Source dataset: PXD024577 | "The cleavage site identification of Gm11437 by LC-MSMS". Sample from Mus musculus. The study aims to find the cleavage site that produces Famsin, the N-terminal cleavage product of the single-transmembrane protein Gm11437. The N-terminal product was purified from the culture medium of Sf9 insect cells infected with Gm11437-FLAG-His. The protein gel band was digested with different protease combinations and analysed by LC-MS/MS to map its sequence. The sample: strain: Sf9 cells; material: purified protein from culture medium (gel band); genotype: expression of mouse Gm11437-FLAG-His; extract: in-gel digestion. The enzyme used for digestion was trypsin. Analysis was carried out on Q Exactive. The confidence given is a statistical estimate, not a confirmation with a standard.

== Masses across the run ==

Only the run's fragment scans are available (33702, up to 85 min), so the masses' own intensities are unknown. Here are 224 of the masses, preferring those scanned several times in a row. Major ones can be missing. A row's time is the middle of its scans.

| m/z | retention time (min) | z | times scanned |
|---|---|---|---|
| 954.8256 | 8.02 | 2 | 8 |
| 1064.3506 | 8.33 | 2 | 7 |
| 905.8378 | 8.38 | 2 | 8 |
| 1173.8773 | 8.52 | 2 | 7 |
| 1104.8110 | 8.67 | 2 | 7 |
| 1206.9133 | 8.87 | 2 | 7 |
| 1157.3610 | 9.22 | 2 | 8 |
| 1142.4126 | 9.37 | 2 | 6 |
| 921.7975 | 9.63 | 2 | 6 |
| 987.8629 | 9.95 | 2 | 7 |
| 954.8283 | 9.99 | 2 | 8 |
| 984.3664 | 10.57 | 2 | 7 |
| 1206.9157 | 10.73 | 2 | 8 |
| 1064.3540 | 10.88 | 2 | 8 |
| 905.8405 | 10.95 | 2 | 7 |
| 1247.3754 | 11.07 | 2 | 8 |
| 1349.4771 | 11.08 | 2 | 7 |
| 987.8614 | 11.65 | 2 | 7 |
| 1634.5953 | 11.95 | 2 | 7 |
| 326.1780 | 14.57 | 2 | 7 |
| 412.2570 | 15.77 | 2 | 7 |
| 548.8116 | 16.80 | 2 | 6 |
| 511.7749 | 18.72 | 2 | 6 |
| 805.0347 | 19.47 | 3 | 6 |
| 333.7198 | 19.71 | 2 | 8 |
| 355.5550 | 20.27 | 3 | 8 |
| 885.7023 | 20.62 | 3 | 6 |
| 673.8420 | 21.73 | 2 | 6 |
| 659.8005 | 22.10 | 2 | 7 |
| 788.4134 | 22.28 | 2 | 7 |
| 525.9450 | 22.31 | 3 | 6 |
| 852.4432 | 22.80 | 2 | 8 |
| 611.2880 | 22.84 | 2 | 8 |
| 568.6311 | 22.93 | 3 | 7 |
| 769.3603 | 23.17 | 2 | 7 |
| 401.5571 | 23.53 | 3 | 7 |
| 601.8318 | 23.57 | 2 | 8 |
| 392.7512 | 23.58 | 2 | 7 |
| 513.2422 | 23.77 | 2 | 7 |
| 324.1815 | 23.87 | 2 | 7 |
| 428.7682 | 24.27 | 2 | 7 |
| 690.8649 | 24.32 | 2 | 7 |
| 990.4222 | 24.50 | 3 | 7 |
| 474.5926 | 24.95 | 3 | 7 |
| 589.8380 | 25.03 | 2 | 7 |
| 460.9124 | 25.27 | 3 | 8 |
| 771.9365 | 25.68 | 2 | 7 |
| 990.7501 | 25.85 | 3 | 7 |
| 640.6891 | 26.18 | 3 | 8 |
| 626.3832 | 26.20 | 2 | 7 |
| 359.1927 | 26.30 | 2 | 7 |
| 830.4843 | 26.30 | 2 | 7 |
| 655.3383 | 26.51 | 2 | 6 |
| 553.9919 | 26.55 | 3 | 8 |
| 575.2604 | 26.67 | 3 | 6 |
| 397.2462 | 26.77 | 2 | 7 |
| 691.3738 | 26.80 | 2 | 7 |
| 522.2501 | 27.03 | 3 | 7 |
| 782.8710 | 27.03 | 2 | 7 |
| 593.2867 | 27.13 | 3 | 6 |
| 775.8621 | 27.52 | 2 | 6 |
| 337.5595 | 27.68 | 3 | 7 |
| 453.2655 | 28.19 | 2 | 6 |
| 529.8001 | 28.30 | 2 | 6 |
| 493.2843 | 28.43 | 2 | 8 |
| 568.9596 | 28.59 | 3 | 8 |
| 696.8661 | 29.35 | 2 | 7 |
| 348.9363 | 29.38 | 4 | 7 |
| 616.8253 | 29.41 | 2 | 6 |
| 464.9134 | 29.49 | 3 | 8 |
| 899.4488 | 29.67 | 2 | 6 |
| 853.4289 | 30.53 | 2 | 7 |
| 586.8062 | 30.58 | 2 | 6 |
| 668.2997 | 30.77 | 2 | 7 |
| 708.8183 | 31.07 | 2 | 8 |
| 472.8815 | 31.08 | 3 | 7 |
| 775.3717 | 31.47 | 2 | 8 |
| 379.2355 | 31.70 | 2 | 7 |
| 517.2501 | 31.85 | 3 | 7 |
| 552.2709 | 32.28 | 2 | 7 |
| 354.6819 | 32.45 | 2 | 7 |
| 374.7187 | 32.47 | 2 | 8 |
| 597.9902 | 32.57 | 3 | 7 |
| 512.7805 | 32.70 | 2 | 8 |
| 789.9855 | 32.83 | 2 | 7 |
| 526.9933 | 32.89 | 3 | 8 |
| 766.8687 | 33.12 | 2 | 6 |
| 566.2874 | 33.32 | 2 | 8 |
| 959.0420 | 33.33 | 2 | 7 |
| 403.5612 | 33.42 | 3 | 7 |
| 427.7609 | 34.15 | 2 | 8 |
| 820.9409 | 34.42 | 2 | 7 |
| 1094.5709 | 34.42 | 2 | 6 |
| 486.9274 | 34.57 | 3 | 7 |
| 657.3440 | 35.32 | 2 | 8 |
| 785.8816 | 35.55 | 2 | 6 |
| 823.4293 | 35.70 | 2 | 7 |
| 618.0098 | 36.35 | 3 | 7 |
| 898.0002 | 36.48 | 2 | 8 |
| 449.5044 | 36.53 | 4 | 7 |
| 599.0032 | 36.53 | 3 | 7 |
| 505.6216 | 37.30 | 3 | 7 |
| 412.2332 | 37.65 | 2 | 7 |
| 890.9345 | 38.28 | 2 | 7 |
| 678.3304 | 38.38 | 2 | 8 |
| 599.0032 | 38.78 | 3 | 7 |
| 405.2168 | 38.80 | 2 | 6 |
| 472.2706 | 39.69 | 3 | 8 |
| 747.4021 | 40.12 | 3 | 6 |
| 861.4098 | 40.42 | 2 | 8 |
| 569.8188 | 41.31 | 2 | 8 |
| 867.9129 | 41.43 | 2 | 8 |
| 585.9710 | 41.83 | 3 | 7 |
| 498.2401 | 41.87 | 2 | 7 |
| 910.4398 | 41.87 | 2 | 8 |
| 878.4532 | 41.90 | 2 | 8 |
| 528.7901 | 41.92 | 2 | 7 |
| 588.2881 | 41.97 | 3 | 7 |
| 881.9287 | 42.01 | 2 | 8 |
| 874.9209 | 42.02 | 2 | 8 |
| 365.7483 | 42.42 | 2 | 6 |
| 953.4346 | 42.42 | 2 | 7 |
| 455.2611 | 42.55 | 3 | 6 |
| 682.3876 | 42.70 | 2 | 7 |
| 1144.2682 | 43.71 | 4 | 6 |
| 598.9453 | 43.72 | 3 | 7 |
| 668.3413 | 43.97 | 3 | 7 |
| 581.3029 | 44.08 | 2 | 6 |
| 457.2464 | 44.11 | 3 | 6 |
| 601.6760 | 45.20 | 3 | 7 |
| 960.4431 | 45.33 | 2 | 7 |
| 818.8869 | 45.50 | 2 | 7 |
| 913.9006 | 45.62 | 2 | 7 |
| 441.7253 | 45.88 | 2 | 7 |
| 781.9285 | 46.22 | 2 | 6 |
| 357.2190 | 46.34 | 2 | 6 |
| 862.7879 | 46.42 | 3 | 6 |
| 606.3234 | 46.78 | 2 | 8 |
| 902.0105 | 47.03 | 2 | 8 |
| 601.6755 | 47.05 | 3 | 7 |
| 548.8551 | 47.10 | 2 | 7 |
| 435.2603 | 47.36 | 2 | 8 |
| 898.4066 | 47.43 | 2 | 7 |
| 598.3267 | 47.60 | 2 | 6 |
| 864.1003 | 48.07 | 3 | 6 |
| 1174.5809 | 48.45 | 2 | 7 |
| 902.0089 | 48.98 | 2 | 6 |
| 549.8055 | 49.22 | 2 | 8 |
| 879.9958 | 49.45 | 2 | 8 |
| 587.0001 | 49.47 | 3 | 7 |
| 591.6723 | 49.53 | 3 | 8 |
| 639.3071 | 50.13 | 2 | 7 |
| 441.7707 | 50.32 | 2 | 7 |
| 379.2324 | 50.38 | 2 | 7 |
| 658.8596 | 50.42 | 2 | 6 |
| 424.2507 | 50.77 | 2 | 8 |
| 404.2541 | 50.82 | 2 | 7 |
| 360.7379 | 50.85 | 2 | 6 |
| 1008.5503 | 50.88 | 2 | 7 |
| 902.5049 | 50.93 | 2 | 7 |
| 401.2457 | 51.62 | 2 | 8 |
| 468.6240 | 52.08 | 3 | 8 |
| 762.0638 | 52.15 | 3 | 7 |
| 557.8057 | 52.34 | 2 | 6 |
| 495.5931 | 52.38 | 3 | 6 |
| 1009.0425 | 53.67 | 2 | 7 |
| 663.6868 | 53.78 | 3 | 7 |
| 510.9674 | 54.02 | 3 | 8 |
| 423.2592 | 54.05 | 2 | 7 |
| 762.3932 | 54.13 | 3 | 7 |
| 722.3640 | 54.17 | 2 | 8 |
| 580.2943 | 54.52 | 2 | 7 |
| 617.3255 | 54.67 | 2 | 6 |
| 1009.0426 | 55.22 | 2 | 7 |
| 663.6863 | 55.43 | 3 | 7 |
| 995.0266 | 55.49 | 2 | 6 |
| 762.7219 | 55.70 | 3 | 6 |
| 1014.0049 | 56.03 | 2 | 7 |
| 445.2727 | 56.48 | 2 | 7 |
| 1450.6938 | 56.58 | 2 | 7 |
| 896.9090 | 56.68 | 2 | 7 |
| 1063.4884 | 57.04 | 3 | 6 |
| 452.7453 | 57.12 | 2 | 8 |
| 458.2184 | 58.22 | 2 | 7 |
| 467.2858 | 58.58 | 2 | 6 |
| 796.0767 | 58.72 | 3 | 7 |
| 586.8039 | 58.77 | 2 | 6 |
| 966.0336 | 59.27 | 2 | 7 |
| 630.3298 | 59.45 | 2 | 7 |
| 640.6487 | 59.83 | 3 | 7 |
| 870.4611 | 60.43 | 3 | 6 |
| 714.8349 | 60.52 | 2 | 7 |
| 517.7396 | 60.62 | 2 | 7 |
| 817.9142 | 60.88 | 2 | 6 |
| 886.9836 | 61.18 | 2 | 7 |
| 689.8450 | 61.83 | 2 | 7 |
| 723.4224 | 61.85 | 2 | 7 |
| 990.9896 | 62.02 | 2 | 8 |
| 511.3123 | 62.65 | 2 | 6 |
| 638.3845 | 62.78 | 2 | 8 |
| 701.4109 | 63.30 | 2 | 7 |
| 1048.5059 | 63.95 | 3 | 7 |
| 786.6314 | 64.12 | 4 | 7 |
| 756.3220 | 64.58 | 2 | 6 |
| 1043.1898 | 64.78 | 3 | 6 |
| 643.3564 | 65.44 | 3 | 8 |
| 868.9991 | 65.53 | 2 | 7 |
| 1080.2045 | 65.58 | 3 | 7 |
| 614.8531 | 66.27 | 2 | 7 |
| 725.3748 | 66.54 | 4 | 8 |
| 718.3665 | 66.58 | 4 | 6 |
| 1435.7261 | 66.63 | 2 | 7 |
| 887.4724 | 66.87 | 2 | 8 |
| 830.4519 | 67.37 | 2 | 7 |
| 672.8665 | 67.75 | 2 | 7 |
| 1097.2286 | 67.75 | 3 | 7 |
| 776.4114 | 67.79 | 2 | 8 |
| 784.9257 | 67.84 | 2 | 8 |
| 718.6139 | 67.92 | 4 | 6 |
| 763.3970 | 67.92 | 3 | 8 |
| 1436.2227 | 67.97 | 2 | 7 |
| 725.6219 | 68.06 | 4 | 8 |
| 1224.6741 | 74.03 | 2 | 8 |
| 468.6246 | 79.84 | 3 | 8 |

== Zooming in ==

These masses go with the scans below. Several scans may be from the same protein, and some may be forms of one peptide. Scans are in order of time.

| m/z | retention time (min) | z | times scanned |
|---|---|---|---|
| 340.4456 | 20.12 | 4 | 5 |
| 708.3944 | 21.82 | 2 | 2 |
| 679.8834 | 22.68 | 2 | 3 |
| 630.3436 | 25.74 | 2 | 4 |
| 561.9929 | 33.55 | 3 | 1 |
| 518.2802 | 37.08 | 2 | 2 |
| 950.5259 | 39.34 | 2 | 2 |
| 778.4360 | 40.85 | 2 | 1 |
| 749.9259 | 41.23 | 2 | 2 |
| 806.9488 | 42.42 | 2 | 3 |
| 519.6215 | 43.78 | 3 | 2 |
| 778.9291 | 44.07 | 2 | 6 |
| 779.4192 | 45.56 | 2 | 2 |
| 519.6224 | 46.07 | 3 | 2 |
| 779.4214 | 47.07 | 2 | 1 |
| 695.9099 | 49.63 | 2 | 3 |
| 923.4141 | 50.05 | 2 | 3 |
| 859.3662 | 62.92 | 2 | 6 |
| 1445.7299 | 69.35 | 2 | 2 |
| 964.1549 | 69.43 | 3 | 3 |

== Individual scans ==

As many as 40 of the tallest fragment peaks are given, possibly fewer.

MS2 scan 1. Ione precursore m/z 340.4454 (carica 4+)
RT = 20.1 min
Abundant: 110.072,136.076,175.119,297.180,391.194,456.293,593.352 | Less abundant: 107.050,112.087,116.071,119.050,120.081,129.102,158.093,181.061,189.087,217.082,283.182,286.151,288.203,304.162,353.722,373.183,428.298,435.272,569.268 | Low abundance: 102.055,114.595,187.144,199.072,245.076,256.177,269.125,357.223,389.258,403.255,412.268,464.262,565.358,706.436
Sequence: RVTVHLVYSER
Assignment confidence: near certain
From: Uncharacterized protein C17orf78 homolog (Gm11437, Q5QR91)
Peak annotations: 136.08 -> imm(Y) | 297.18 -> b5 2+ | 110.07 -> imm(H) | 593.35 -> b5 | 175.12 -> y1 | 391.19 -> y3 | 456.29 -> b4 | 353.72 -> b6 2+ | 304.16 -> y2 | 217.08 -> internal SE | 428.30 -> a4 | 286.15 -> y2-H2O | 373.18 -> y3-H2O | 158.09 -> y1-NH3 | 112.09 -> imm(R-NH3) | 189.09 -> internal SE-CO | 256.18 -> b2 | 357.22 -> b3 | 565.36 -> a5 | 706.44 -> b6 | 403.26 -> b7 2+ | 199.07 -> internal SE-H2O | 102.06 -> imm(E)

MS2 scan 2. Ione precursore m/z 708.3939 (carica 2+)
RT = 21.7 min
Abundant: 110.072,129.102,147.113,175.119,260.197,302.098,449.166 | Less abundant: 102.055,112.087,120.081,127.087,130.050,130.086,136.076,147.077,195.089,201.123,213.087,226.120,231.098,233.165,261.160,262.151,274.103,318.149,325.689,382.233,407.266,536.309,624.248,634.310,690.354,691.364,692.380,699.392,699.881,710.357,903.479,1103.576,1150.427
Sequence: [Carbamidomethyl]-RVTVHLVYSER
Assignment confidence: long shot
From: Uncharacterized protein C17orf78 homolog (Gm11437, Q5QR91), if the peptide is right
Peak annotations: 110.07 -> imm(H) | 175.12 -> y1 | 136.08 -> imm(Y) | 699.88 -> parent-NH3 2+ | 325.69 -> b5 2+ | 699.39 -> parent-H2O 2+ | 102.06 -> imm(E) | 382.23 -> b6 2+ | 903.48 -> y7 | 1103.58 -> y9 | 112.09 -> imm(R-NH3)

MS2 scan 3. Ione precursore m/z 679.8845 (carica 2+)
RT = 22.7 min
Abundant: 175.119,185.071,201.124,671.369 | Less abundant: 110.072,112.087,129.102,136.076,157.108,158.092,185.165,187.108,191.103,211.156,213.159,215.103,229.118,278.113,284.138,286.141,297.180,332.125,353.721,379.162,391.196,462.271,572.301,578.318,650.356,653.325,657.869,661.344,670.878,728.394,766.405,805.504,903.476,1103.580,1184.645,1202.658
The same neutral mass as scan 1, at another charge, but 3 min later. The peaks in common include scan 1's b5 2+, b6 2+, y1 and y3.
Sequence: RVTVHLVYSER
Assignment confidence: near certain
From: Uncharacterized protein C17orf78 homolog (Gm11437, Q5QR91)
Peak annotations: 671.37 -> parent-NH3 2+ | 175.12 -> y1 | 201.12 -> internal VT | 136.08 -> imm(Y) | 670.88 -> parent-H2O 2+ | 1184.65 -> b10 | 1202.66 -> y10 | 110.07 -> imm(H) | 353.72 -> b6 2+ | 766.41 -> y6 | 297.18 -> b5 2+ | 157.11 -> y1-H2O | 903.48 -> y7 | 185.17 -> internal LV-CO | 213.16 -> internal LV | 112.09 -> imm(R-NH3) | 391.20 -> y3 | 805.50 -> b7 | 158.09 -> y1-NH3 | 653.33 -> y5 | 1103.58 -> y9

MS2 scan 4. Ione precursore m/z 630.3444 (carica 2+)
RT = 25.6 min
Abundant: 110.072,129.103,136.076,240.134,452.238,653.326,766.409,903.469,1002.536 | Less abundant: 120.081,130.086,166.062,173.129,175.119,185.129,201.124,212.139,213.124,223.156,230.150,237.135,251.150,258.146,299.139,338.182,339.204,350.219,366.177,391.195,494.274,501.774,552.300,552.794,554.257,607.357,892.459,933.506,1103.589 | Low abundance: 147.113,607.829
Against scan 1, the neutral mass is about 99.08 Da lighter. Recurring here: scan 1's y1 and y3. Moved by the same mass: that scan's b3 to 258.15 (b2 here), b5 to 494.27 (b4 here), b6 to 607.36 (b5 here).
Sequence: [Carbamidomethyl]-VTVHLVYSER
Assignment confidence: very likely
From: Uncharacterized protein C17orf78 homolog (Gm11437, Q5QR91)
Peak annotations: 129.10 -> a1 | 903.47 -> y7 | 240.13 -> b2-H2O | 766.41 -> y6 | 110.07 -> imm(H) | 653.33 -> y5 | 136.08 -> imm(Y) | 452.24 -> y7 2+ | 1002.54 -> y8 | 175.12 -> y1 | 1103.59 -> y9 | 258.15 -> b2 | 339.20 -> b3-H2O | 554.26 -> y4 | 251.15 -> internal HL | 494.27 -> b4 | 230.15 -> a2 | 223.16 -> internal HL-CO | 237.14 -> internal VH | 501.77 -> y8 2+ | 173.13 -> internal TV-CO | 350.22 -> internal VHL | 607.36 -> b5 | 552.30 -> y9 2+ | 201.12 -> internal TV | 338.18 -> internal TVH | 391.20 -> y3

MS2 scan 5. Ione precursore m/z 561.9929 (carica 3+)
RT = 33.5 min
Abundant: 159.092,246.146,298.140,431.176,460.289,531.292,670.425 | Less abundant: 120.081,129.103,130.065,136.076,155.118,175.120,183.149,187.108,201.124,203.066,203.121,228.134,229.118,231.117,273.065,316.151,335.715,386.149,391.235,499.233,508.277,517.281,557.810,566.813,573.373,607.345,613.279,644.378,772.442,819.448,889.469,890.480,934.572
Sequence: KGTPFIQNQPIATLR
Assignment confidence: near certain
From: Uncharacterized protein C17orf78 homolog (Gm11437, Q5QR91)
Peak annotations: 670.43 -> y6 | 460.29 -> y4 | 531.29 -> b5 | 644.38 -> b6 | 391.24 -> y7-NH3 2+ | 573.37 -> y5 | 175.12 -> y1 | 772.44 -> b7 | 120.08 -> imm(F) | 335.72 -> y6 2+

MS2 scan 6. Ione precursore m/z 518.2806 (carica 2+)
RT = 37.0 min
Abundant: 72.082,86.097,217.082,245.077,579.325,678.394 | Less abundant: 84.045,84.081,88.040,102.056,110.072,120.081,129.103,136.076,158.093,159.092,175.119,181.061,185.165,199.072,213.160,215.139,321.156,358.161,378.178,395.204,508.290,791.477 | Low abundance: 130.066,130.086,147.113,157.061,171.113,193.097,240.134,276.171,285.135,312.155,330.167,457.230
Sequence: DEIVALGYR
Assignment confidence: near certain
From: Coatomer subunit delta (Arcn1, Q5XJY5)
Peak annotations: 245.08 -> b2 | 86.10 -> imm(L/I) | 678.39 -> y6 | 579.33 -> y5 | 217.08 -> a2 | 72.08 -> imm(V) | 791.48 -> y7 | 358.16 -> b3 | 508.29 -> y4 | 175.12 -> y1 | 395.20 -> y3 | 136.08 -> imm(Y) | 185.17 -> internal IV-CO | 84.05 -> imm(E-H2O) | 102.06 -> imm(E) | 88.04 -> a1 | 158.09 -> y1-NH3 | 213.16 -> internal IV | 378.18 -> y3-NH3 | 321.16 -> y2-NH3 | 330.17 -> a3 | 171.11 -> internal VA | 457.23 -> b4

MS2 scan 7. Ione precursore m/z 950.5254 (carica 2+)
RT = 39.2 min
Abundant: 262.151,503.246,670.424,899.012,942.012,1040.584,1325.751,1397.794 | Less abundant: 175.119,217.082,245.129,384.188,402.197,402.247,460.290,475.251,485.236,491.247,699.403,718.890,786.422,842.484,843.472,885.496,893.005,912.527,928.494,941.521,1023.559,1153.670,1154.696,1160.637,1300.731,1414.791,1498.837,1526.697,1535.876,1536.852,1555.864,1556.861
Compared with scan 5, this peptide measures about 216.08 Da heavier. Shared peaks include that scan's y1, y4 and y6.
Sequence: DTKGTPFIQNQPIATLR
Assignment confidence: near certain
From: Uncharacterized protein C17orf78 homolog (Gm11437, Q5QR91)
Peak annotations: 1397.79 -> y12 | 1040.58 -> y9 | 942.01 -> parent-NH3 2+ | 670.42 -> y6 | 503.25 -> b5 | 1556.86 -> y14 isotope | 1555.86 -> y14 | 485.24 -> b5-H2O | 912.53 -> y8 | 175.12 -> y1 | 1153.67 -> y10 | 842.48 -> y15 2+ | 941.52 -> parent-H2O 2+ | 384.19 -> b4-H2O | 402.20 -> b4 | 699.40 -> y12 2+ | 475.25 -> a5 | 893.01 -> y16 2+ | 460.29 -> y4 | 1300.73 -> y11 | 1498.84 -> y13 | 217.08 -> b2 | 245.13 -> internal PF | 1023.56 -> y9-NH3

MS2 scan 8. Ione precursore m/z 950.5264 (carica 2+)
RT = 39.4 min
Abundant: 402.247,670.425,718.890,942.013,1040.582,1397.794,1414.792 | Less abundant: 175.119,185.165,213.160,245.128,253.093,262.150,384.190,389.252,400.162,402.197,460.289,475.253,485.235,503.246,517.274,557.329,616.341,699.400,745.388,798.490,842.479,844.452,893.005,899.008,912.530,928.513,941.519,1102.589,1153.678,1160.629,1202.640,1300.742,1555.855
The same precursor as scan 7 and at about the same time. Shared peaks include scan 7's y9, y10, y11, y12, y12 2+, y14, y15 2+ and y16 2+.
Sequence: DTKGTPFIQNQPIATLR
Assignment confidence: near certain
From: Uncharacterized protein C17orf78 homolog (Gm11437, Q5QR91)
Peak annotations: 1397.79 -> y12 | 942.01 -> parent-NH3 2+ | 1040.58 -> y9 | 670.43 -> y6 | 503.25 -> b5 | 1555.86 -> y14 | 175.12 -> y1 | 941.52 -> parent-H2O 2+ | 1153.68 -> y10 | 912.53 -> y8 | 485.24 -> b5-H2O | 842.48 -> y15 2+ | 699.40 -> y12 2+ | 402.20 -> b4 | 1300.74 -> y11 | 893.01 -> y16 2+ | 798.49 -> y7 | 384.19 -> b4-H2O | 460.29 -> y4 | 475.25 -> a5 | 389.25 -> y3 | 245.13 -> internal PF

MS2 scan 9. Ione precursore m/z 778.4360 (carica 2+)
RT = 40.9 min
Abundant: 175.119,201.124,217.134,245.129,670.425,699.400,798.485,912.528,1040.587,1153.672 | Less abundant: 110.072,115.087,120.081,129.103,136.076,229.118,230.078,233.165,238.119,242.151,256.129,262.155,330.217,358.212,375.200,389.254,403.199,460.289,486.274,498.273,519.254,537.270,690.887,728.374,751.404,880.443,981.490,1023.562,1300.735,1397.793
Against scan 5, this peptide measures about 128.10 Da lighter. The peaks in common include scan 5's y1, y4 and y6. Moved by the same mass: scan 5's b5 to 403.20 (b4 here).
Sequence: GTPFIQNQPIATLR
Assignment confidence: near certain
From: Uncharacterized protein C17orf78 homolog (Gm11437, Q5QR91)
Peak annotations: 1040.59 -> y9 | 670.43 -> y6 | 245.13 -> internal PF | 912.53 -> y8 | 217.13 -> internal PF-CO | 1153.67 -> y10 | 699.40 -> y12 2+ | 798.49 -> y7 | 175.12 -> y1 | 460.29 -> y4 | 1023.56 -> y9-NH3 | 358.21 -> internal PFI | 1300.74 -> y11 | 238.12 -> b3-H2O | 486.27 -> internal PFIQ | 403.20 -> b4 | 389.25 -> y3 | 120.08 -> imm(F) | 498.27 -> b5-H2O | 1397.79 -> y12 | 242.15 -> internal IQ | 728.37 -> internal PFIQNQ | 256.13 -> b3 | 690.89 -> y12-NH3 2+

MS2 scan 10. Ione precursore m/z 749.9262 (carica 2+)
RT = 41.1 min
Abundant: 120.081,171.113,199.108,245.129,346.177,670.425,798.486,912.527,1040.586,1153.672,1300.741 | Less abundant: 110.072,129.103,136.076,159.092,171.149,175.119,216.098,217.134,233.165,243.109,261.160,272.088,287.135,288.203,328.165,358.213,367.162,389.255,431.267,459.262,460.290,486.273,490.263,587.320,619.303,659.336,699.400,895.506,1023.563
Against scan 9, this peptide measures about 57.02 Da lighter. Shared peaks include that scan's y4, y6, y7, y8, y9, y10, y11 and y12 2+. Moved by the same mass: scan 9's b3 to 199.11 (b2 here), b4 to 346.18 (b3 here).
Sequence: TPFIQNQPIATLR
Assignment confidence: near certain
From: Uncharacterized protein C17orf78 homolog (Gm11437, Q5QR91)
Peak annotations: 670.43 -> y6 | 1040.59 -> y9 | 346.18 -> b3 | 120.08 -> imm(F) | 912.53 -> y8 | 1153.67 -> y10 | 199.11 -> b2 | 171.11 -> a2 | 245.13 -> internal PF | 798.49 -> y7 | 1300.74 -> y11 | 175.12 -> y1 | 217.13 -> internal PF-CO | 459.26 -> b4 | 1023.56 -> y9-NH3 | 328.17 -> b3-H2O | 233.17 -> internal FI-CO | 460.29 -> y4 | 699.40 -> y12 2+ | 431.27 -> a4 | 358.21 -> internal PFI | 389.26 -> y3 | 587.32 -> b5 | 486.27 -> internal PFIQ | 288.20 -> y2 | 261.16 -> internal FI | 243.11 -> internal QN | 895.51 -> y8-NH3

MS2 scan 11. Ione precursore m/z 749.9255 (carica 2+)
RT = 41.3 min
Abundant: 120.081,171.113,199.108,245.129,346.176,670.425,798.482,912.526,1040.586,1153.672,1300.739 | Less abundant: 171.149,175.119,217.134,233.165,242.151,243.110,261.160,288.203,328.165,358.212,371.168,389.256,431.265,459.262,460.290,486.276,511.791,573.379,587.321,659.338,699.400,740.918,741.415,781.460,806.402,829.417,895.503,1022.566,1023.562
The same precursor as scan 10 and at about the same time. Recurring here: scan 10's y4, y6, y7, y8, y9, y10, y11 and y12 2+.
Sequence: TPFIQNQPIATLR
Assignment confidence: near certain
From: Uncharacterized protein C17orf78 homolog (Gm11437, Q5QR91)
Peak annotations: 1040.59 -> y9 | 670.43 -> y6 | 346.18 -> b3 | 120.08 -> imm(F) | 912.53 -> y8 | 1153.67 -> y10 | 199.11 -> b2 | 171.11 -> a2 | 245.13 -> internal PF | 1300.74 -> y11 | 798.48 -> y7 | 1023.56 -> y9-NH3 | 217.13 -> internal PF-CO | 175.12 -> y1 | 459.26 -> b4 | 233.17 -> internal FI-CO | 431.27 -> a4 | 460.29 -> y4 | 328.17 -> b3-H2O | 699.40 -> y12 2+ | 358.21 -> internal PFI | 741.42 -> parent-NH3 2+ | 781.46 -> y7-NH3 | 895.50 -> y8-NH3 | 587.32 -> b5 | 243.11 -> internal QN | 261.16 -> internal FI | 1022.57 -> y9-H2O | 371.17 -> internal QNQ | 242.15 -> internal IQ | 288.20 -> y2 | 511.79 -> y9-H2O 2+ | 829.42 -> b7 | 740.92 -> parent-H2O 2+

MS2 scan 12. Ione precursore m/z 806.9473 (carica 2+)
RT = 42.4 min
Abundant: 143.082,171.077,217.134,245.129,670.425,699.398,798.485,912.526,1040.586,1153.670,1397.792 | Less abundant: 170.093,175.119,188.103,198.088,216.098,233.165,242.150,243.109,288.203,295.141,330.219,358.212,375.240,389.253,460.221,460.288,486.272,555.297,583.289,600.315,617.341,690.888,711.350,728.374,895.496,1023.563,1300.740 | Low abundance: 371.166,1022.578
Relative to scan 9, the neutral mass is about 57.02 Da heavier. Shared peaks include scan 9's y6, y7, y8, y9, y10, y11, y12 and y12 2+. Shifted by that mass: scan 9's b4 to 460.22.
Sequence: [Carbamidomethyl]-GTPFIQNQPIATLR
Assignment confidence: likely
From: Uncharacterized protein C17orf78 homolog (Gm11437, Q5QR91), if the peptide is right
Peak annotations: 1040.59 -> y9 | 670.43 -> y6 | 245.13 -> internal PF | 1397.79 -> y12 | 912.53 -> y8 | 1153.67 -> y10 | 699.40 -> y12 2+ | 217.13 -> internal PF-CO | 798.49 -> y7 | 216.10 -> b2 | 358.21 -> internal PFI | 1300.74 -> y11 | 460.29 -> y4 | 1023.56 -> y9-NH3 | 486.27 -> internal PFIQ | 389.25 -> y3 | 175.12 -> y1 | 728.37 -> internal PFIQNQ | 198.09 -> b2-H2O | 188.10 -> a2 | 295.14 -> b3-H2O | 288.20 -> y2 | 600.32 -> internal PFIQN | 690.89 -> y12-NH3 2+ | 460.22 -> b4 | 895.50 -> y8-NH3 | 555.30 -> b5-H2O | 242.15 -> internal IQ | 243.11 -> internal QN | 371.17 -> internal QNQ | 1022.58 -> y9-H2O

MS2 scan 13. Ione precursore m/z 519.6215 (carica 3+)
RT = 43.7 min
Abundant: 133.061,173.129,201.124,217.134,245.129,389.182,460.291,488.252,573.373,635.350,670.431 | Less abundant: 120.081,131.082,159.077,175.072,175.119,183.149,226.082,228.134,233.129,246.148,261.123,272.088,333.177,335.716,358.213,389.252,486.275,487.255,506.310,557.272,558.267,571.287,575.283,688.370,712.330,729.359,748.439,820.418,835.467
Sequence: GTPFIQ[Deamidated]NQPIATLR
Assignment confidence: long shot
Alternative assignments: GTPFIQN[Deamidated]QPIATLR [long shot]; GTPFIQNQ[Deamidated]PIATLR [long shot]
Localization is not certain.
From: Uncharacterized protein C17orf78 homolog (Gm11437, Q5QR91)
Peak annotations, taking the likeliest candidate: 670.43 -> y6 | 460.29 -> y4 | 573.37 -> y5 | 175.12 -> y1 | 131.08 -> a2 | 358.21 -> internal PFI | 335.72 -> y6 2+ | 389.25 -> y3 | 729.36 -> internal PFIQ[Deamidated]NQ | 159.08 -> b2 | 487.26 -> internal PFIQ[Deamidated] | 120.08 -> imm(F) | 228.13 -> a3

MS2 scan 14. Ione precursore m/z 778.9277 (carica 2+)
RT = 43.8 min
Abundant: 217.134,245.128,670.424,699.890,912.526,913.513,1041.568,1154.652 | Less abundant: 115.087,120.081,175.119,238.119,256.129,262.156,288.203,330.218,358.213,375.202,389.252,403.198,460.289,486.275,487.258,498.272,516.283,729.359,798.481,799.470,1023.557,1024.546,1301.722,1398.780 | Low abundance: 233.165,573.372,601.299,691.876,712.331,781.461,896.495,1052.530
Against scan 9, the neutral mass is about 0.98 Da heavier. Recurring here: that scan's b3, b4, y1, y3, y4, y6 and y7. Moved by the same mass: scan 9's y8 to 913.51, y9 to 1041.57, y10 to 1154.65, y11 to 1301.72, y12 to 1398.78.
Sequence: GTPFIQN[Deamidated]QPIATLR
Assignment confidence: toss-up
Alternative assignments: GTPFIQNQ[Deamidated]PIATLR [long shot]; GTPFIQ[Deamidated]NQPIATLR [long shot]
Localization is not certain.
From: Uncharacterized protein C17orf78 homolog (Gm11437, Q5QR91)
Peak annotations, taking the likeliest candidate: 1041.57 -> y9 | 670.42 -> y6 | 245.13 -> internal PF | 217.13 -> internal PF-CO | 1154.65 -> y10 | 913.51 -> y8 | 699.89 -> y12 2+ | 358.21 -> internal PFI | 1301.72 -> y11 | 1024.55 -> y9-NH3 | 460.29 -> y4 | 238.12 -> b3-H2O | 175.12 -> y1 | 798.48 -> y7 | 1023.56 -> y9-H2O | 389.25 -> y3 | 403.20 -> b4 | 375.20 -> a4 | 498.27 -> b5-H2O | 1398.78 -> y12 | 729.36 -> internal PFIQN[Deamidated]Q | 516.28 -> b5 | 288.20 -> y2 | 256.13 -> b3 | 120.08 -> imm(F) | 781.46 -> y7-NH3 | 601.30 -> internal PFIQN[Deamidated] | 573.37 -> y5

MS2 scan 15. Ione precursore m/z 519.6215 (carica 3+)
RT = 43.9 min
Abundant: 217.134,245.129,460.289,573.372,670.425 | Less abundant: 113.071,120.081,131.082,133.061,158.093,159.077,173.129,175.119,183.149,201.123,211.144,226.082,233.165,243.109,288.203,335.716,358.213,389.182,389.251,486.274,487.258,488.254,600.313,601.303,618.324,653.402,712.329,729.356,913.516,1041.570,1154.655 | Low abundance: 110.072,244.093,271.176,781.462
Relative to scan 9, this peptide measures about 0.99 Da heavier. Recurring here: scan 9's y1, y3, y4 and y6. Moved by the same mass: that scan's y8 to 913.52, y9 to 1041.57, y10 to 1154.66.
Sequence: GTPFIQN[Deamidated]QPIATLR
Assignment confidence: toss-up
Alternative assignments: GTPFIQNQ[Deamidated]PIATLR [long shot]; GTPFIQ[Deamidated]NQPIATLR [long shot]
Localization is not certain.
From: Uncharacterized protein C17orf78 homolog (Gm11437, Q5QR91)
Peak annotations, taking the likeliest candidate: 670.43 -> y6 | 460.29 -> y4 | 245.13 -> internal PF | 217.13 -> internal PF-CO | 573.37 -> y5 | 183.15 -> internal PI-CO | 358.21 -> internal PFI | 175.12 -> y1 | 335.72 -> y6 2+ | 131.08 -> a2 | 389.25 -> y3 | 729.36 -> internal PFIQN[Deamidated]Q | 159.08 -> b2 | 1041.57 -> y9 | 486.27 -> internal PFIQ | 913.52 -> y8 | 120.08 -> imm(F) | 211.14 -> internal PI | 601.30 -> internal PFIQN[Deamidated] | 288.20 -> y2 | 158.09 -> y1-NH3 | 653.40 -> y6-NH3 | 1154.66 -> y10 | 271.18 -> y2-NH3 | 244.09 -> internal QN[Deamidated] | 781.46 -> y7-NH3

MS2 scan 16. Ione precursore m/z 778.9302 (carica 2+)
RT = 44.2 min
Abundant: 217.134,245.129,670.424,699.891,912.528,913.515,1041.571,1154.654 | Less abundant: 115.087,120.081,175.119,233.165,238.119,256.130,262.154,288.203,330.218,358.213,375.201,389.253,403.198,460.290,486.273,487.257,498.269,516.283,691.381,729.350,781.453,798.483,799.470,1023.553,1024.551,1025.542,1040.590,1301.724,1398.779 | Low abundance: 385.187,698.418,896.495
Compared with scan 9, the neutral mass is about 0.99 Da heavier. Shared peaks include scan 9's b3, b4, y1, y3, y4, y6 and y7. Moved by the same mass: that scan's y8 to 913.52, y9 to 1041.57, y10 to 1154.65, y11 to 1301.72, y12 to 1398.78.
Sequence: GTPFIQN[Deamidated]QPIATLR
Assignment confidence: toss-up
Alternative assignments: GTPFIQNQ[Deamidated]PIATLR [toss-up]; GTPFIQ[Deamidated]NQPIATLR [long shot]
Localization is not certain.
From: Uncharacterized protein C17orf78 homolog (Gm11437, Q5QR91)
Peak annotations, taking the likeliest candidate: 1041.57 -> y9 | 670.42 -> y6 | 245.13 -> internal PF | 217.13 -> internal PF-CO | 913.52 -> y8 | 1154.65 -> y10 | 699.89 -> y12 2+ | 358.21 -> internal PFI | 1301.72 -> y11 | 1024.55 -> y9-NH3 | 798.48 -> y7 | 460.29 -> y4 | 238.12 -> b3-H2O | 403.20 -> b4 | 175.12 -> y1 | 389.25 -> y3 | 1023.55 -> y9-H2O | 120.08 -> imm(F) | 375.20 -> a4 | 498.27 -> b5-H2O | 1398.78 -> y12 | 691.38 -> y12-NH3 2+ | 256.13 -> b3 | 486.27 -> internal PFIQ | 516.28 -> b5 | 288.20 -> y2 | 781.45 -> y7-NH3 | 385.19 -> b4-H2O

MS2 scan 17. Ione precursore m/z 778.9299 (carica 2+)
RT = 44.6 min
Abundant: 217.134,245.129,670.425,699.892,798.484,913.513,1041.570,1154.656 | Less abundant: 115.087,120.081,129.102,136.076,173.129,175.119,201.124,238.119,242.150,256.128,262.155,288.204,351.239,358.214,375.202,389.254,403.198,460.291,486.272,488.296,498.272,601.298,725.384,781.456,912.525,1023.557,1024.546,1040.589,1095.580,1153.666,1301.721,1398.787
Against scan 9, this peptide measures about 0.99 Da heavier. Shared peaks include scan 9's b3, b4, y1, y3, y4, y6 and y7. Moved by the same mass: scan 9's y8 to 913.51, y9 to 1041.57, y10 to 1154.66, y11 to 1301.72, y12 to 1398.79.
Sequence: GTPFIQN[Deamidated]QPIATLR
Assignment confidence: very likely
Alternative assignments: GTPFIQ[Deamidated]NQPIATLR [long shot]
Localization is not certain.
From: Uncharacterized protein C17orf78 homolog (Gm11437, Q5QR91)
Peak annotations, taking the likeliest candidate: 670.43 -> y6 | 1041.57 -> y9 | 245.13 -> internal PF | 217.13 -> internal PF-CO | 913.51 -> y8 | 1154.66 -> y10 | 798.48 -> y7 | 699.89 -> y12 2+ | 358.21 -> internal PFI | 460.29 -> y4 | 1301.72 -> y11 | 175.12 -> y1 | 1024.55 -> y9-NH3 | 238.12 -> b3-H2O | 486.27 -> internal PFIQ | 403.20 -> b4 | 601.30 -> internal PFIQN[Deamidated] | 120.08 -> imm(F) | 389.25 -> y3 | 781.46 -> y7-NH3 | 498.27 -> b5-H2O | 1023.56 -> y9-H2O | 375.20 -> a4 | 1398.79 -> y12 | 242.15 -> internal IQ | 288.20 -> y2 | 256.13 -> b3

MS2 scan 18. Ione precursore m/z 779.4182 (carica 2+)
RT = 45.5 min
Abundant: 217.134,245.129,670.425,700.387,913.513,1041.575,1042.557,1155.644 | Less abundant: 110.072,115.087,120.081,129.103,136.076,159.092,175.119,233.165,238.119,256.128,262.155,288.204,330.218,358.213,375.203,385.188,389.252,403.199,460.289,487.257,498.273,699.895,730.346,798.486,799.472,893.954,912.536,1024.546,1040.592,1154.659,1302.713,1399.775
Against scan 17, the neutral mass is about 0.98 Da heavier. The peaks in common include that scan's b4, y1, y2, y3, y4, y6, y7 and y8. Moved by the same mass, divided by the ion's charge: scan 17's y9 to 1042.56, y10 to 1155.64, y11 to 1302.71, y12 to 1399.78, y12 2+ to 700.39.
Sequence: GTPFIQ[Deamidated]N[Deamidated]QPIATLR
Assignment confidence: toss-up
Alternative assignments: GTPFIQ[Deamidated]NQ[Deamidated]PIATLR [long shot]
Localization is not certain.
From: Uncharacterized protein C17orf78 homolog (Gm11437, Q5QR91)
Peak annotations, taking the likeliest candidate: 670.43 -> y6 | 1042.56 -> y9 | 245.13 -> internal PF | 217.13 -> internal PF-CO | 913.51 -> y8 | 1155.64 -> y10 | 700.39 -> y12 2+ | 358.21 -> internal PFI | 1302.71 -> y11 | 238.12 -> b3-H2O | 175.12 -> y1 | 460.29 -> y4 | 403.20 -> b4 | 798.49 -> y7 | 1024.55 -> y9-H2O | 389.25 -> y3 | 487.26 -> internal PFIQ[Deamidated] | 120.08 -> imm(F) | 498.27 -> b5-H2O | 375.20 -> a4 | 288.20 -> y2 | 256.13 -> b3 | 385.19 -> b4-H2O | 730.35 -> internal PFIQ[Deamidated]N[Deamidated]Q | 1399.78 -> y12

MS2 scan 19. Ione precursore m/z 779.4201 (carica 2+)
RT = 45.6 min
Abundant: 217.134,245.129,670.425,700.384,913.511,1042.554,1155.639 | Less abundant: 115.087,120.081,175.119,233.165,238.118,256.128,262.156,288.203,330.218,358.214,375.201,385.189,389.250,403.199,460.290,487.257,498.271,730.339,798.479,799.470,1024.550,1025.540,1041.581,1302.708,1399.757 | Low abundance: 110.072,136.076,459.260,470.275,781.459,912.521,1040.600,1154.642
Compared with scan 17, this peptide measures about 0.98 Da heavier. Shared peaks include that scan's b3, b4, y1, y2, y3, y4, y6 and y8. Shifted by that mass: scan 17's y7 to 799.47, y9 to 1042.55, y10 to 1155.64, y11 to 1302.71, y12 to 1399.76.
Sequence: GTPFIQ[Deamidated]NQ[Deamidated]PIATLR
Assignment confidence: likely
Alternative assignments: GTPFIQ[Deamidated]N[Deamidated]QPIATLR [long shot]
Localization is not certain.
From: Uncharacterized protein C17orf78 homolog (Gm11437, Q5QR91)
Peak annotations, taking the likeliest candidate: 1042.55 -> y9 | 670.43 -> y6 | 245.13 -> internal PF | 217.13 -> internal PF-CO | 913.51 -> y8 | 1155.64 -> y10 | 700.38 -> y12 2+ | 799.47 -> y7 | 1302.71 -> y11 | 358.21 -> internal PFI | 487.26 -> internal PFIQ[Deamidated] | 403.20 -> b4 | 238.12 -> b3-H2O | 175.12 -> y1 | 1024.55 -> y9-H2O | 460.29 -> y4 | 498.27 -> b5-H2O | 730.34 -> internal PFIQ[Deamidated]NQ[Deamidated] | 375.20 -> a4 | 1399.76 -> y12 | 389.25 -> y3 | 120.08 -> imm(F) | 385.19 -> b4-H2O | 288.20 -> y2 | 256.13 -> b3 | 781.46 -> y7-H2O | 459.26 -> internal TPFI

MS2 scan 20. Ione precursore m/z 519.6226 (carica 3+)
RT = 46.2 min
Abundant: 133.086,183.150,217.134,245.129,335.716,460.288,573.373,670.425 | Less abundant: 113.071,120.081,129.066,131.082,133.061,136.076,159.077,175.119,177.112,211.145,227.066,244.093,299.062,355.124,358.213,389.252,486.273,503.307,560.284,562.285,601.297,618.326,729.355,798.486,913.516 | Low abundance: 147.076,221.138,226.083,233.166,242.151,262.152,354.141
Same neutral mass as scan 17, at another charge, but 2 min later. Shared peaks include that scan's y1, y3, y4, y6, y7 and y8.
Sequence: GTPFIQN[Deamidated]QPIATLR
Assignment confidence: likely
Alternative assignments: GTPFIQ[Deamidated]NQPIATLR [long shot]; GTPFIQNQ[Deamidated]PIATLR [long shot]
Localization is not certain.
From: Uncharacterized protein C17orf78 homolog (Gm11437, Q5QR91)
Peak annotations, taking the likeliest candidate: 670.43 -> y6 | 460.29 -> y4 | 245.13 -> internal PF | 335.72 -> y6 2+ | 183.15 -> internal PI-CO | 217.13 -> internal PF-CO | 573.37 -> y5 | 486.27 -> internal PFIQ | 358.21 -> internal PFI | 175.12 -> y1 | 244.09 -> internal QN[Deamidated] | 131.08 -> a2 | 389.25 -> y3 | 159.08 -> b2 | 211.15 -> internal PI | 120.08 -> imm(F) | 601.30 -> internal PFIQN[Deamidated] | 729.36 -> internal PFIQN[Deamidated]Q | 913.52 -> y8 | 798.49 -> y7 | 242.15 -> internal IQ

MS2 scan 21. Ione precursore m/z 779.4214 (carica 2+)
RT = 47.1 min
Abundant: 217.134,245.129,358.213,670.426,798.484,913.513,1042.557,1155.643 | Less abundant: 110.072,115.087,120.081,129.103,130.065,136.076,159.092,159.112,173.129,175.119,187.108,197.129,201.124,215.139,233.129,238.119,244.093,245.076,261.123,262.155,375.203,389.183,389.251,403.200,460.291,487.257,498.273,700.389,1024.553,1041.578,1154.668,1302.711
Against scan 17, this peptide measures about 0.98 Da heavier. The peaks in common include scan 17's b4, y1, y3, y4, y6, y7 and y8. Moved by the same mass, divided by the ion's charge: scan 17's y9 to 1042.56, y10 to 1155.64, y11 to 1302.71, y12 2+ to 700.39.
Sequence: GTPFIQ[Deamidated]N[Deamidated]QPIATLR
Assignment confidence: near certain
From: Uncharacterized protein C17orf78 homolog (Gm11437, Q5QR91)
Peak annotations: 245.13 -> internal PF | 1042.56 -> y9 | 670.43 -> y6 | 798.48 -> y7 | 217.13 -> internal PF-CO | 913.51 -> y8 | 1155.64 -> y10 | 358.21 -> internal PFI | 120.08 -> imm(F) | 700.39 -> y12 2+ | 175.12 -> y1 | 238.12 -> b3-H2O | 487.26 -> internal PFIQ[Deamidated] | 244.09 -> internal N[Deamidated]Q | 460.29 -> y4 | 403.20 -> b4 | 1302.71 -> y11 | 375.20 -> a4 | 498.27 -> b5-H2O | 1024.55 -> y9-H2O | 389.25 -> y3 | 215.14 -> internal TL | 245.08 -> internal Q[Deamidated]N[Deamidated] | 197.13 -> internal TL-H2O

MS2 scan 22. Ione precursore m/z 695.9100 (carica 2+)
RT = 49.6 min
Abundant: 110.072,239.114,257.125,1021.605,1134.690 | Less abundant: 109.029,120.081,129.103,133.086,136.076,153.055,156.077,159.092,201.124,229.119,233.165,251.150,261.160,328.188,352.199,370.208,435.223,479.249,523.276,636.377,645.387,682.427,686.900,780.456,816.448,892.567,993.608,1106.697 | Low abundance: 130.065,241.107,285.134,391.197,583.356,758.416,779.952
Sequence: DLVVRVPLEIHT
Assignment confidence: near certain
From: Uncharacterized protein C17orf78 homolog (Gm11437, Q5QR91)
Peak annotations: 110.07 -> imm(H) | 1021.61 -> b9 | 1134.69 -> b10 | 257.13 -> y2 | 239.11 -> y2-H2O | 201.12 -> a2 | 686.90 -> parent-H2O 2+ | 229.12 -> b2 | 1106.70 -> a10 | 993.61 -> a9 | 352.20 -> y3-H2O | 251.15 -> internal IH | 636.38 -> b11 2+ | 370.21 -> y3 | 328.19 -> b3 | 892.57 -> b8 | 682.43 -> b6 | 583.36 -> b5

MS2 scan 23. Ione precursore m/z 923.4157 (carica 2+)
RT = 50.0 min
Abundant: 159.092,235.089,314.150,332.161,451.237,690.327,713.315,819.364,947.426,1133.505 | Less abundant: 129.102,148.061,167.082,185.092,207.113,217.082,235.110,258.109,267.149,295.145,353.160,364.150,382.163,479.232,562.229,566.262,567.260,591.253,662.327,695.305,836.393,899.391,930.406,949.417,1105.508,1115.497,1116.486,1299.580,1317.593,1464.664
Sequence: KSSC[Carbamidomethyl]QVEQWPSFFSE
Assignment confidence: near certain
From: Uncharacterized protein C17orf78 homolog (Gm11437, Q5QR91)
Peak annotations: 1133.51 -> b9 | 713.32 -> y6 | 947.43 -> b8 | 235.09 -> y2 | 159.09 -> imm(W) | 332.16 -> internal PSF | 314.15 -> internal PSF-H2O | 690.33 -> b6 | 819.36 -> b7 | 167.08 -> internal PS-H2O | 899.39 -> y7 | 382.16 -> y3 | 1116.49 -> b9-NH3 | 479.23 -> internal PSFF | 267.15 -> internal FF-CO | 185.09 -> internal PS | 148.06 -> y1 | 207.11 -> internal SF-CO | 235.11 -> internal SF | 1317.59 -> b11 | 1464.66 -> b12 | 1105.51 -> a9 | 1115.50 -> b9-H2O | 295.15 -> internal FF | 1299.58 -> b11-H2O | 567.26 -> b9 2+ | 566.26 -> internal PSFFS | 364.15 -> y3-H2O | 930.41 -> b8-NH3 | 695.31 -> y6-H2O | 591.25 -> b5 | 258.11 -> internal EQ | 217.08 -> y2-H2O | 662.33 -> a6

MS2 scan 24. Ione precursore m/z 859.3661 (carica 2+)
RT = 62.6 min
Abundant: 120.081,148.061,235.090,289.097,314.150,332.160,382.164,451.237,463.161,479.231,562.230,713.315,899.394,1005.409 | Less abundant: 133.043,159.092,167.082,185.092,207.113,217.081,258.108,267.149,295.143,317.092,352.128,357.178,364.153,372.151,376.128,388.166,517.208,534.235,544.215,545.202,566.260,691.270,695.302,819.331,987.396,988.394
Compared with scan 23, this peptide measures about 128.10 Da lighter. The peaks in common include that scan's y1, y2, y3, y6 and y7. Shifted by that mass: scan 23's b5 to 463.16 (b4 here), b6 to 562.23 (b5 here), b7 to 691.27 (b6 here), b8 to 819.33 (b7 here), b9 to 1005.41 (b8 here).
Sequence: SSC[Carbamidomethyl]QVEQWPSFFSE
Assignment confidence: near certain
From: Uncharacterized protein C17orf78 homolog (Gm11437, Q5QR91)
Peak annotations: 713.32 -> y6 | 120.08 -> imm(F) | 235.09 -> y2 | 899.39 -> y7 | 289.10 -> internal C[Carbamidomethyl]Q | 332.16 -> internal PSF | 314.15 -> internal PSF-H2O | 463.16 -> b4 | 562.23 -> b5 | 1005.41 -> b8 | 148.06 -> y1 | 479.23 -> internal PSFF | 382.16 -> y3 | 133.04 -> imm(C(cam)) | 819.33 -> b7 | 167.08 -> internal PS-H2O | 317.09 -> b3-H2O | 566.26 -> internal PSFFS | 185.09 -> internal PS | 159.09 -> imm(W) | 267.15 -> internal FF-CO | 388.17 -> internal C[Carbamidomethyl]QV | 517.21 -> internal C[Carbamidomethyl]QVE | 691.27 -> b6 | 545.20 -> b5-NH3 | 217.08 -> y2-H2O | 695.30 -> y6-H2O | 357.18 -> internal QVE | 988.39 -> b8-H2O isotope | 295.14 -> internal FF | 376.13 -> internal SC[Carbamidomethyl]Q | 987.40 -> b8-H2O | 258.11 -> internal EQ | 534.24 -> a5 | 364.15 -> y3-H2O | 544.22 -> b5-H2O

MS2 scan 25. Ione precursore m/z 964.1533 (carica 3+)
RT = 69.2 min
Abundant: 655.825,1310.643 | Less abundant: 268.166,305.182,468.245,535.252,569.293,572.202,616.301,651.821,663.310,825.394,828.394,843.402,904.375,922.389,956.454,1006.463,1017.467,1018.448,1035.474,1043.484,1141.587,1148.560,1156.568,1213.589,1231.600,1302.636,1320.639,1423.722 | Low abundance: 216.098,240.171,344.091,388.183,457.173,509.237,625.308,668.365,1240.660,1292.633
Sequence: ATSQFQN[Deamidated]GSLLTAFLPGISQC[Carbamidomethyl]TVYSAK
Assignment confidence: very likely
From: Uncharacterized protein C17orf78 homolog (Gm11437, Q5QR91)
Peak annotations: 1310.64 -> y12 | 655.83 -> y12 2+ | 1043.48 -> y9 | 1213.59 -> y11 | 468.25 -> y4 | 1017.47 -> b10-H2O | 828.39 -> y7 | 1035.47 -> b10 | 663.31 -> b6 | 956.45 -> y8 | 305.18 -> y3 | 268.17 -> internal LPG | 1231.60 -> b12-H2O | 535.25 -> b5 | 904.38 -> b9-H2O | 1423.72 -> y13 | 1302.64 -> b13-H2O | 1320.64 -> b13 | 1148.56 -> b11 | 1156.57 -> y10 | 922.39 -> b9 | 1018.45 -> b10-NH3 | 216.10 -> internal SQ | 668.37 -> y6 | 388.18 -> b4 | 1292.63 -> y12-H2O

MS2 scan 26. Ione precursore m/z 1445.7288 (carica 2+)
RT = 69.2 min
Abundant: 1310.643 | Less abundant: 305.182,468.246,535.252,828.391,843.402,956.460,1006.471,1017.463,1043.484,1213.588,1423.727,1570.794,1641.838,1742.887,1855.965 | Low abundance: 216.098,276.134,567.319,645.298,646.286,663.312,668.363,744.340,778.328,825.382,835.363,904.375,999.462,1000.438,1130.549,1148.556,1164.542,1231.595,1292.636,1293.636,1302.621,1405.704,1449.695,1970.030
The same neutral mass as scan 25, in a different charge state and at about the same time. Shared peaks include scan 25's y4, y6, y7, y8, y9, y11, y12 and y13.
Sequence: ATSQFQN[Deamidated]GSLLTAFLPGISQC[Carbamidomethyl]TVYSAK
Assignment confidence: near certain
From: Uncharacterized protein C17orf78 homolog (Gm11437, Q5QR91)
Peak annotations: 1310.64 -> y12 | 1423.73 -> y13 | 1043.48 -> y9 | 1742.89 -> y16 | 1570.79 -> y14 | 1641.84 -> y15 | 468.25 -> y4 | 1855.97 -> y17 | 828.39 -> y7 | 1213.59 -> y11 | 1017.46 -> b10-H2O | 956.46 -> y8 | 305.18 -> y3 | 535.25 -> b5 | 1293.64 -> y12-H2O isotope | 216.10 -> internal SQ | 1130.55 -> b11-H2O | 663.31 -> b6 | 668.36 -> y6 | 1292.64 -> y12-H2O | 904.38 -> b9-H2O | 1148.56 -> b11 | 1449.70 -> b14-H2O | 276.13 -> internal QF | 567.32 -> y5 | 1302.62 -> b13-H2O | 835.36 -> b8 | 1231.60 -> b12-H2O | 645.30 -> b6-H2O | 646.29 -> b6-NH3 | 1405.70 -> y13-H2O

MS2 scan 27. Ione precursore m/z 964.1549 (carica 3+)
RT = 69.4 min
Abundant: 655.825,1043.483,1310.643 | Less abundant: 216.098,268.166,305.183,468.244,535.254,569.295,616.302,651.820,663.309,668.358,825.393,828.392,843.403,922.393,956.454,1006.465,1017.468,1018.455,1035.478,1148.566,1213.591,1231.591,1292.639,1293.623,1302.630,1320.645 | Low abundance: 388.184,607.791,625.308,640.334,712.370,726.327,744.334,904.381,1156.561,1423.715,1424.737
The same neutral mass as scan 26, in a different charge state and at about the same time. Shared peaks include that scan's y4, y6, y7, y8, y9, y11, y12 and y13.
Sequence: ATSQFQN[Deamidated]GSLLTAFLPGISQC[Carbamidomethyl]TVYSAK
Assignment confidence: very likely
From: Uncharacterized protein C17orf78 homolog (Gm11437, Q5QR91)
Peak annotations: 1310.64 -> y12 | 655.83 -> y12 2+ | 1043.48 -> y9 | 1213.59 -> y11 | 1035.48 -> b10 | 828.39 -> y7 | 468.24 -> y4 | 305.18 -> y3 | 663.31 -> b6 | 268.17 -> internal LPG | 956.45 -> y8 | 1017.47 -> b10-H2O | 1320.65 -> b13 | 1231.59 -> b12-H2O | 1148.57 -> b11 | 216.10 -> internal SQ | 1302.63 -> b13-H2O | 535.25 -> b5 | 1292.64 -> y12-H2O | 668.36 -> y6 | 1018.46 -> b10-NH3 | 1293.62 -> y12-NH3 | 922.39 -> b9 | 1423.72 -> y13 | 1156.56 -> y10 | 904.38 -> b9-H2O | 712.37 -> y13 2+ | 388.18 -> b4

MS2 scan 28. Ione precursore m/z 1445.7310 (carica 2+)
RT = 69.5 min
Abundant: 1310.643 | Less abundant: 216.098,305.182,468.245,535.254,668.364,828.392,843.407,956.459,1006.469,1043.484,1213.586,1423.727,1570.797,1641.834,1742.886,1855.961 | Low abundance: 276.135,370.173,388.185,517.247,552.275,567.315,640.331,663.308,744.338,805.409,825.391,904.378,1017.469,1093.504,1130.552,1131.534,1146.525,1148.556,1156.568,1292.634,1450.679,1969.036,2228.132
The same precursor as scan 26 and at about the same time. Shared peaks include that scan's y9, y11, y12, y13, y14, y15, y16 and y17.
Sequence: ATSQFQN[Deamidated]GSLLTAFLPGISQC[Carbamidomethyl]TVYSAK
Assignment confidence: very likely
From: Uncharacterized protein C17orf78 homolog (Gm11437, Q5QR91)
Peak annotations: 1310.64 -> y12 | 1043.48 -> y9 | 1423.73 -> y13 | 1570.80 -> y14 | 1742.89 -> y16 | 1641.83 -> y15 | 468.25 -> y4 | 828.39 -> y7 | 1855.96 -> y17 | 1213.59 -> y11 | 956.46 -> y8 | 305.18 -> y3 | 668.36 -> y6 | 216.10 -> internal SQ | 535.25 -> b5 | 2228.13 -> y21 | 276.14 -> internal QF | 1130.55 -> b11-H2O | 663.31 -> b6 | 1292.63 -> y12-H2O | 1017.47 -> b10-H2O | 388.19 -> b4 | 1969.04 -> y18 | 567.32 -> y5 | 904.38 -> b9-H2O | 1148.56 -> b11 | 1450.68 -> b14-NH3 | 1131.53 -> b11-NH3 | 517.25 -> b5-H2O | 370.17 -> b4-H2O | 1156.57 -> y10

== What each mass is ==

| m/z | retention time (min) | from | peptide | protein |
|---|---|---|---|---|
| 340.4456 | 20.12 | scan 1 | RVTVHLVYSER | Gm11437 |
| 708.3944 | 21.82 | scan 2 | [Carbamidomethyl]-RVTVHLVYSER (only a guess) | Gm11437, if the peptide is right |
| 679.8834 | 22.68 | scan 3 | RVTVHLVYSER | Gm11437 |
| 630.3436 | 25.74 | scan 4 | [Carbamidomethyl]-VTVHLVYSER | Gm11437 |
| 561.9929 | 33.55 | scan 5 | KGTPFIQNQPIATLR | Gm11437 |
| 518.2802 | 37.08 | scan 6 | DEIVALGYR | Arcn1 |
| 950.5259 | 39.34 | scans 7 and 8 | DTKGTPFIQNQPIATLR | Gm11437 |
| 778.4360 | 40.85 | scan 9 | GTPFIQNQPIATLR | Gm11437 |
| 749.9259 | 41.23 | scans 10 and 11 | TPFIQNQPIATLR | Gm11437 |
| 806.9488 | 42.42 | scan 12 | [Carbamidomethyl]-GTPFIQNQPIATLR (uncertain) | Gm11437, if the peptide is right |
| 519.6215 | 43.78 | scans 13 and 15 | GTPFIQN[Deamidated]QPIATLR (site uncertain) | Gm11437 |
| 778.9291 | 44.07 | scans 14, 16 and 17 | GTPFIQN[Deamidated]QPIATLR (site uncertain) | Gm11437 |
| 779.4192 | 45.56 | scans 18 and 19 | GTPFIQ[Deamidated]NQ[Deamidated]PIATLR (site uncertain) | Gm11437 |
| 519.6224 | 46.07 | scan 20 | GTPFIQN[Deamidated]QPIATLR (site uncertain) | Gm11437 |
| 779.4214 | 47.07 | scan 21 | GTPFIQ[Deamidated]N[Deamidated]QPIATLR | Gm11437 |
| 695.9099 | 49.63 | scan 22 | DLVVRVPLEIHT | Gm11437 |
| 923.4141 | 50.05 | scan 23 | KSSC[Carbamidomethyl]QVEQWPSFFSE | Gm11437 |
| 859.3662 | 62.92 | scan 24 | SSC[Carbamidomethyl]QVEQWPSFFSE | Gm11437 |
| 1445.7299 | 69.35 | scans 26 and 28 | ATSQFQN[Deamidated]GSLLTAFLPGISQC[Carbamidomethyl]TVYSAK | Gm11437 |
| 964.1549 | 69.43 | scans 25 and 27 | ATSQFQN[Deamidated]GSLLTAFLPGISQC[Carbamidomethyl]TVYSAK | Gm11437 |

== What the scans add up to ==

- Scans 1, 3, 4, 5, 7, 8, 9, 10, 11, 13, 14, 15, 16, 17, 18, 19, 20, 21, 22, 23, 24, 25, 26, 27 and 28: 10 peptides of Uncharacterized protein C17orf78 homolog (Gm11437, Q5QR91). These scans cover residues 23-37, 44-72, 79-89 and 120-146 of its 290 residues. Scans 2 and 12 may belong here too.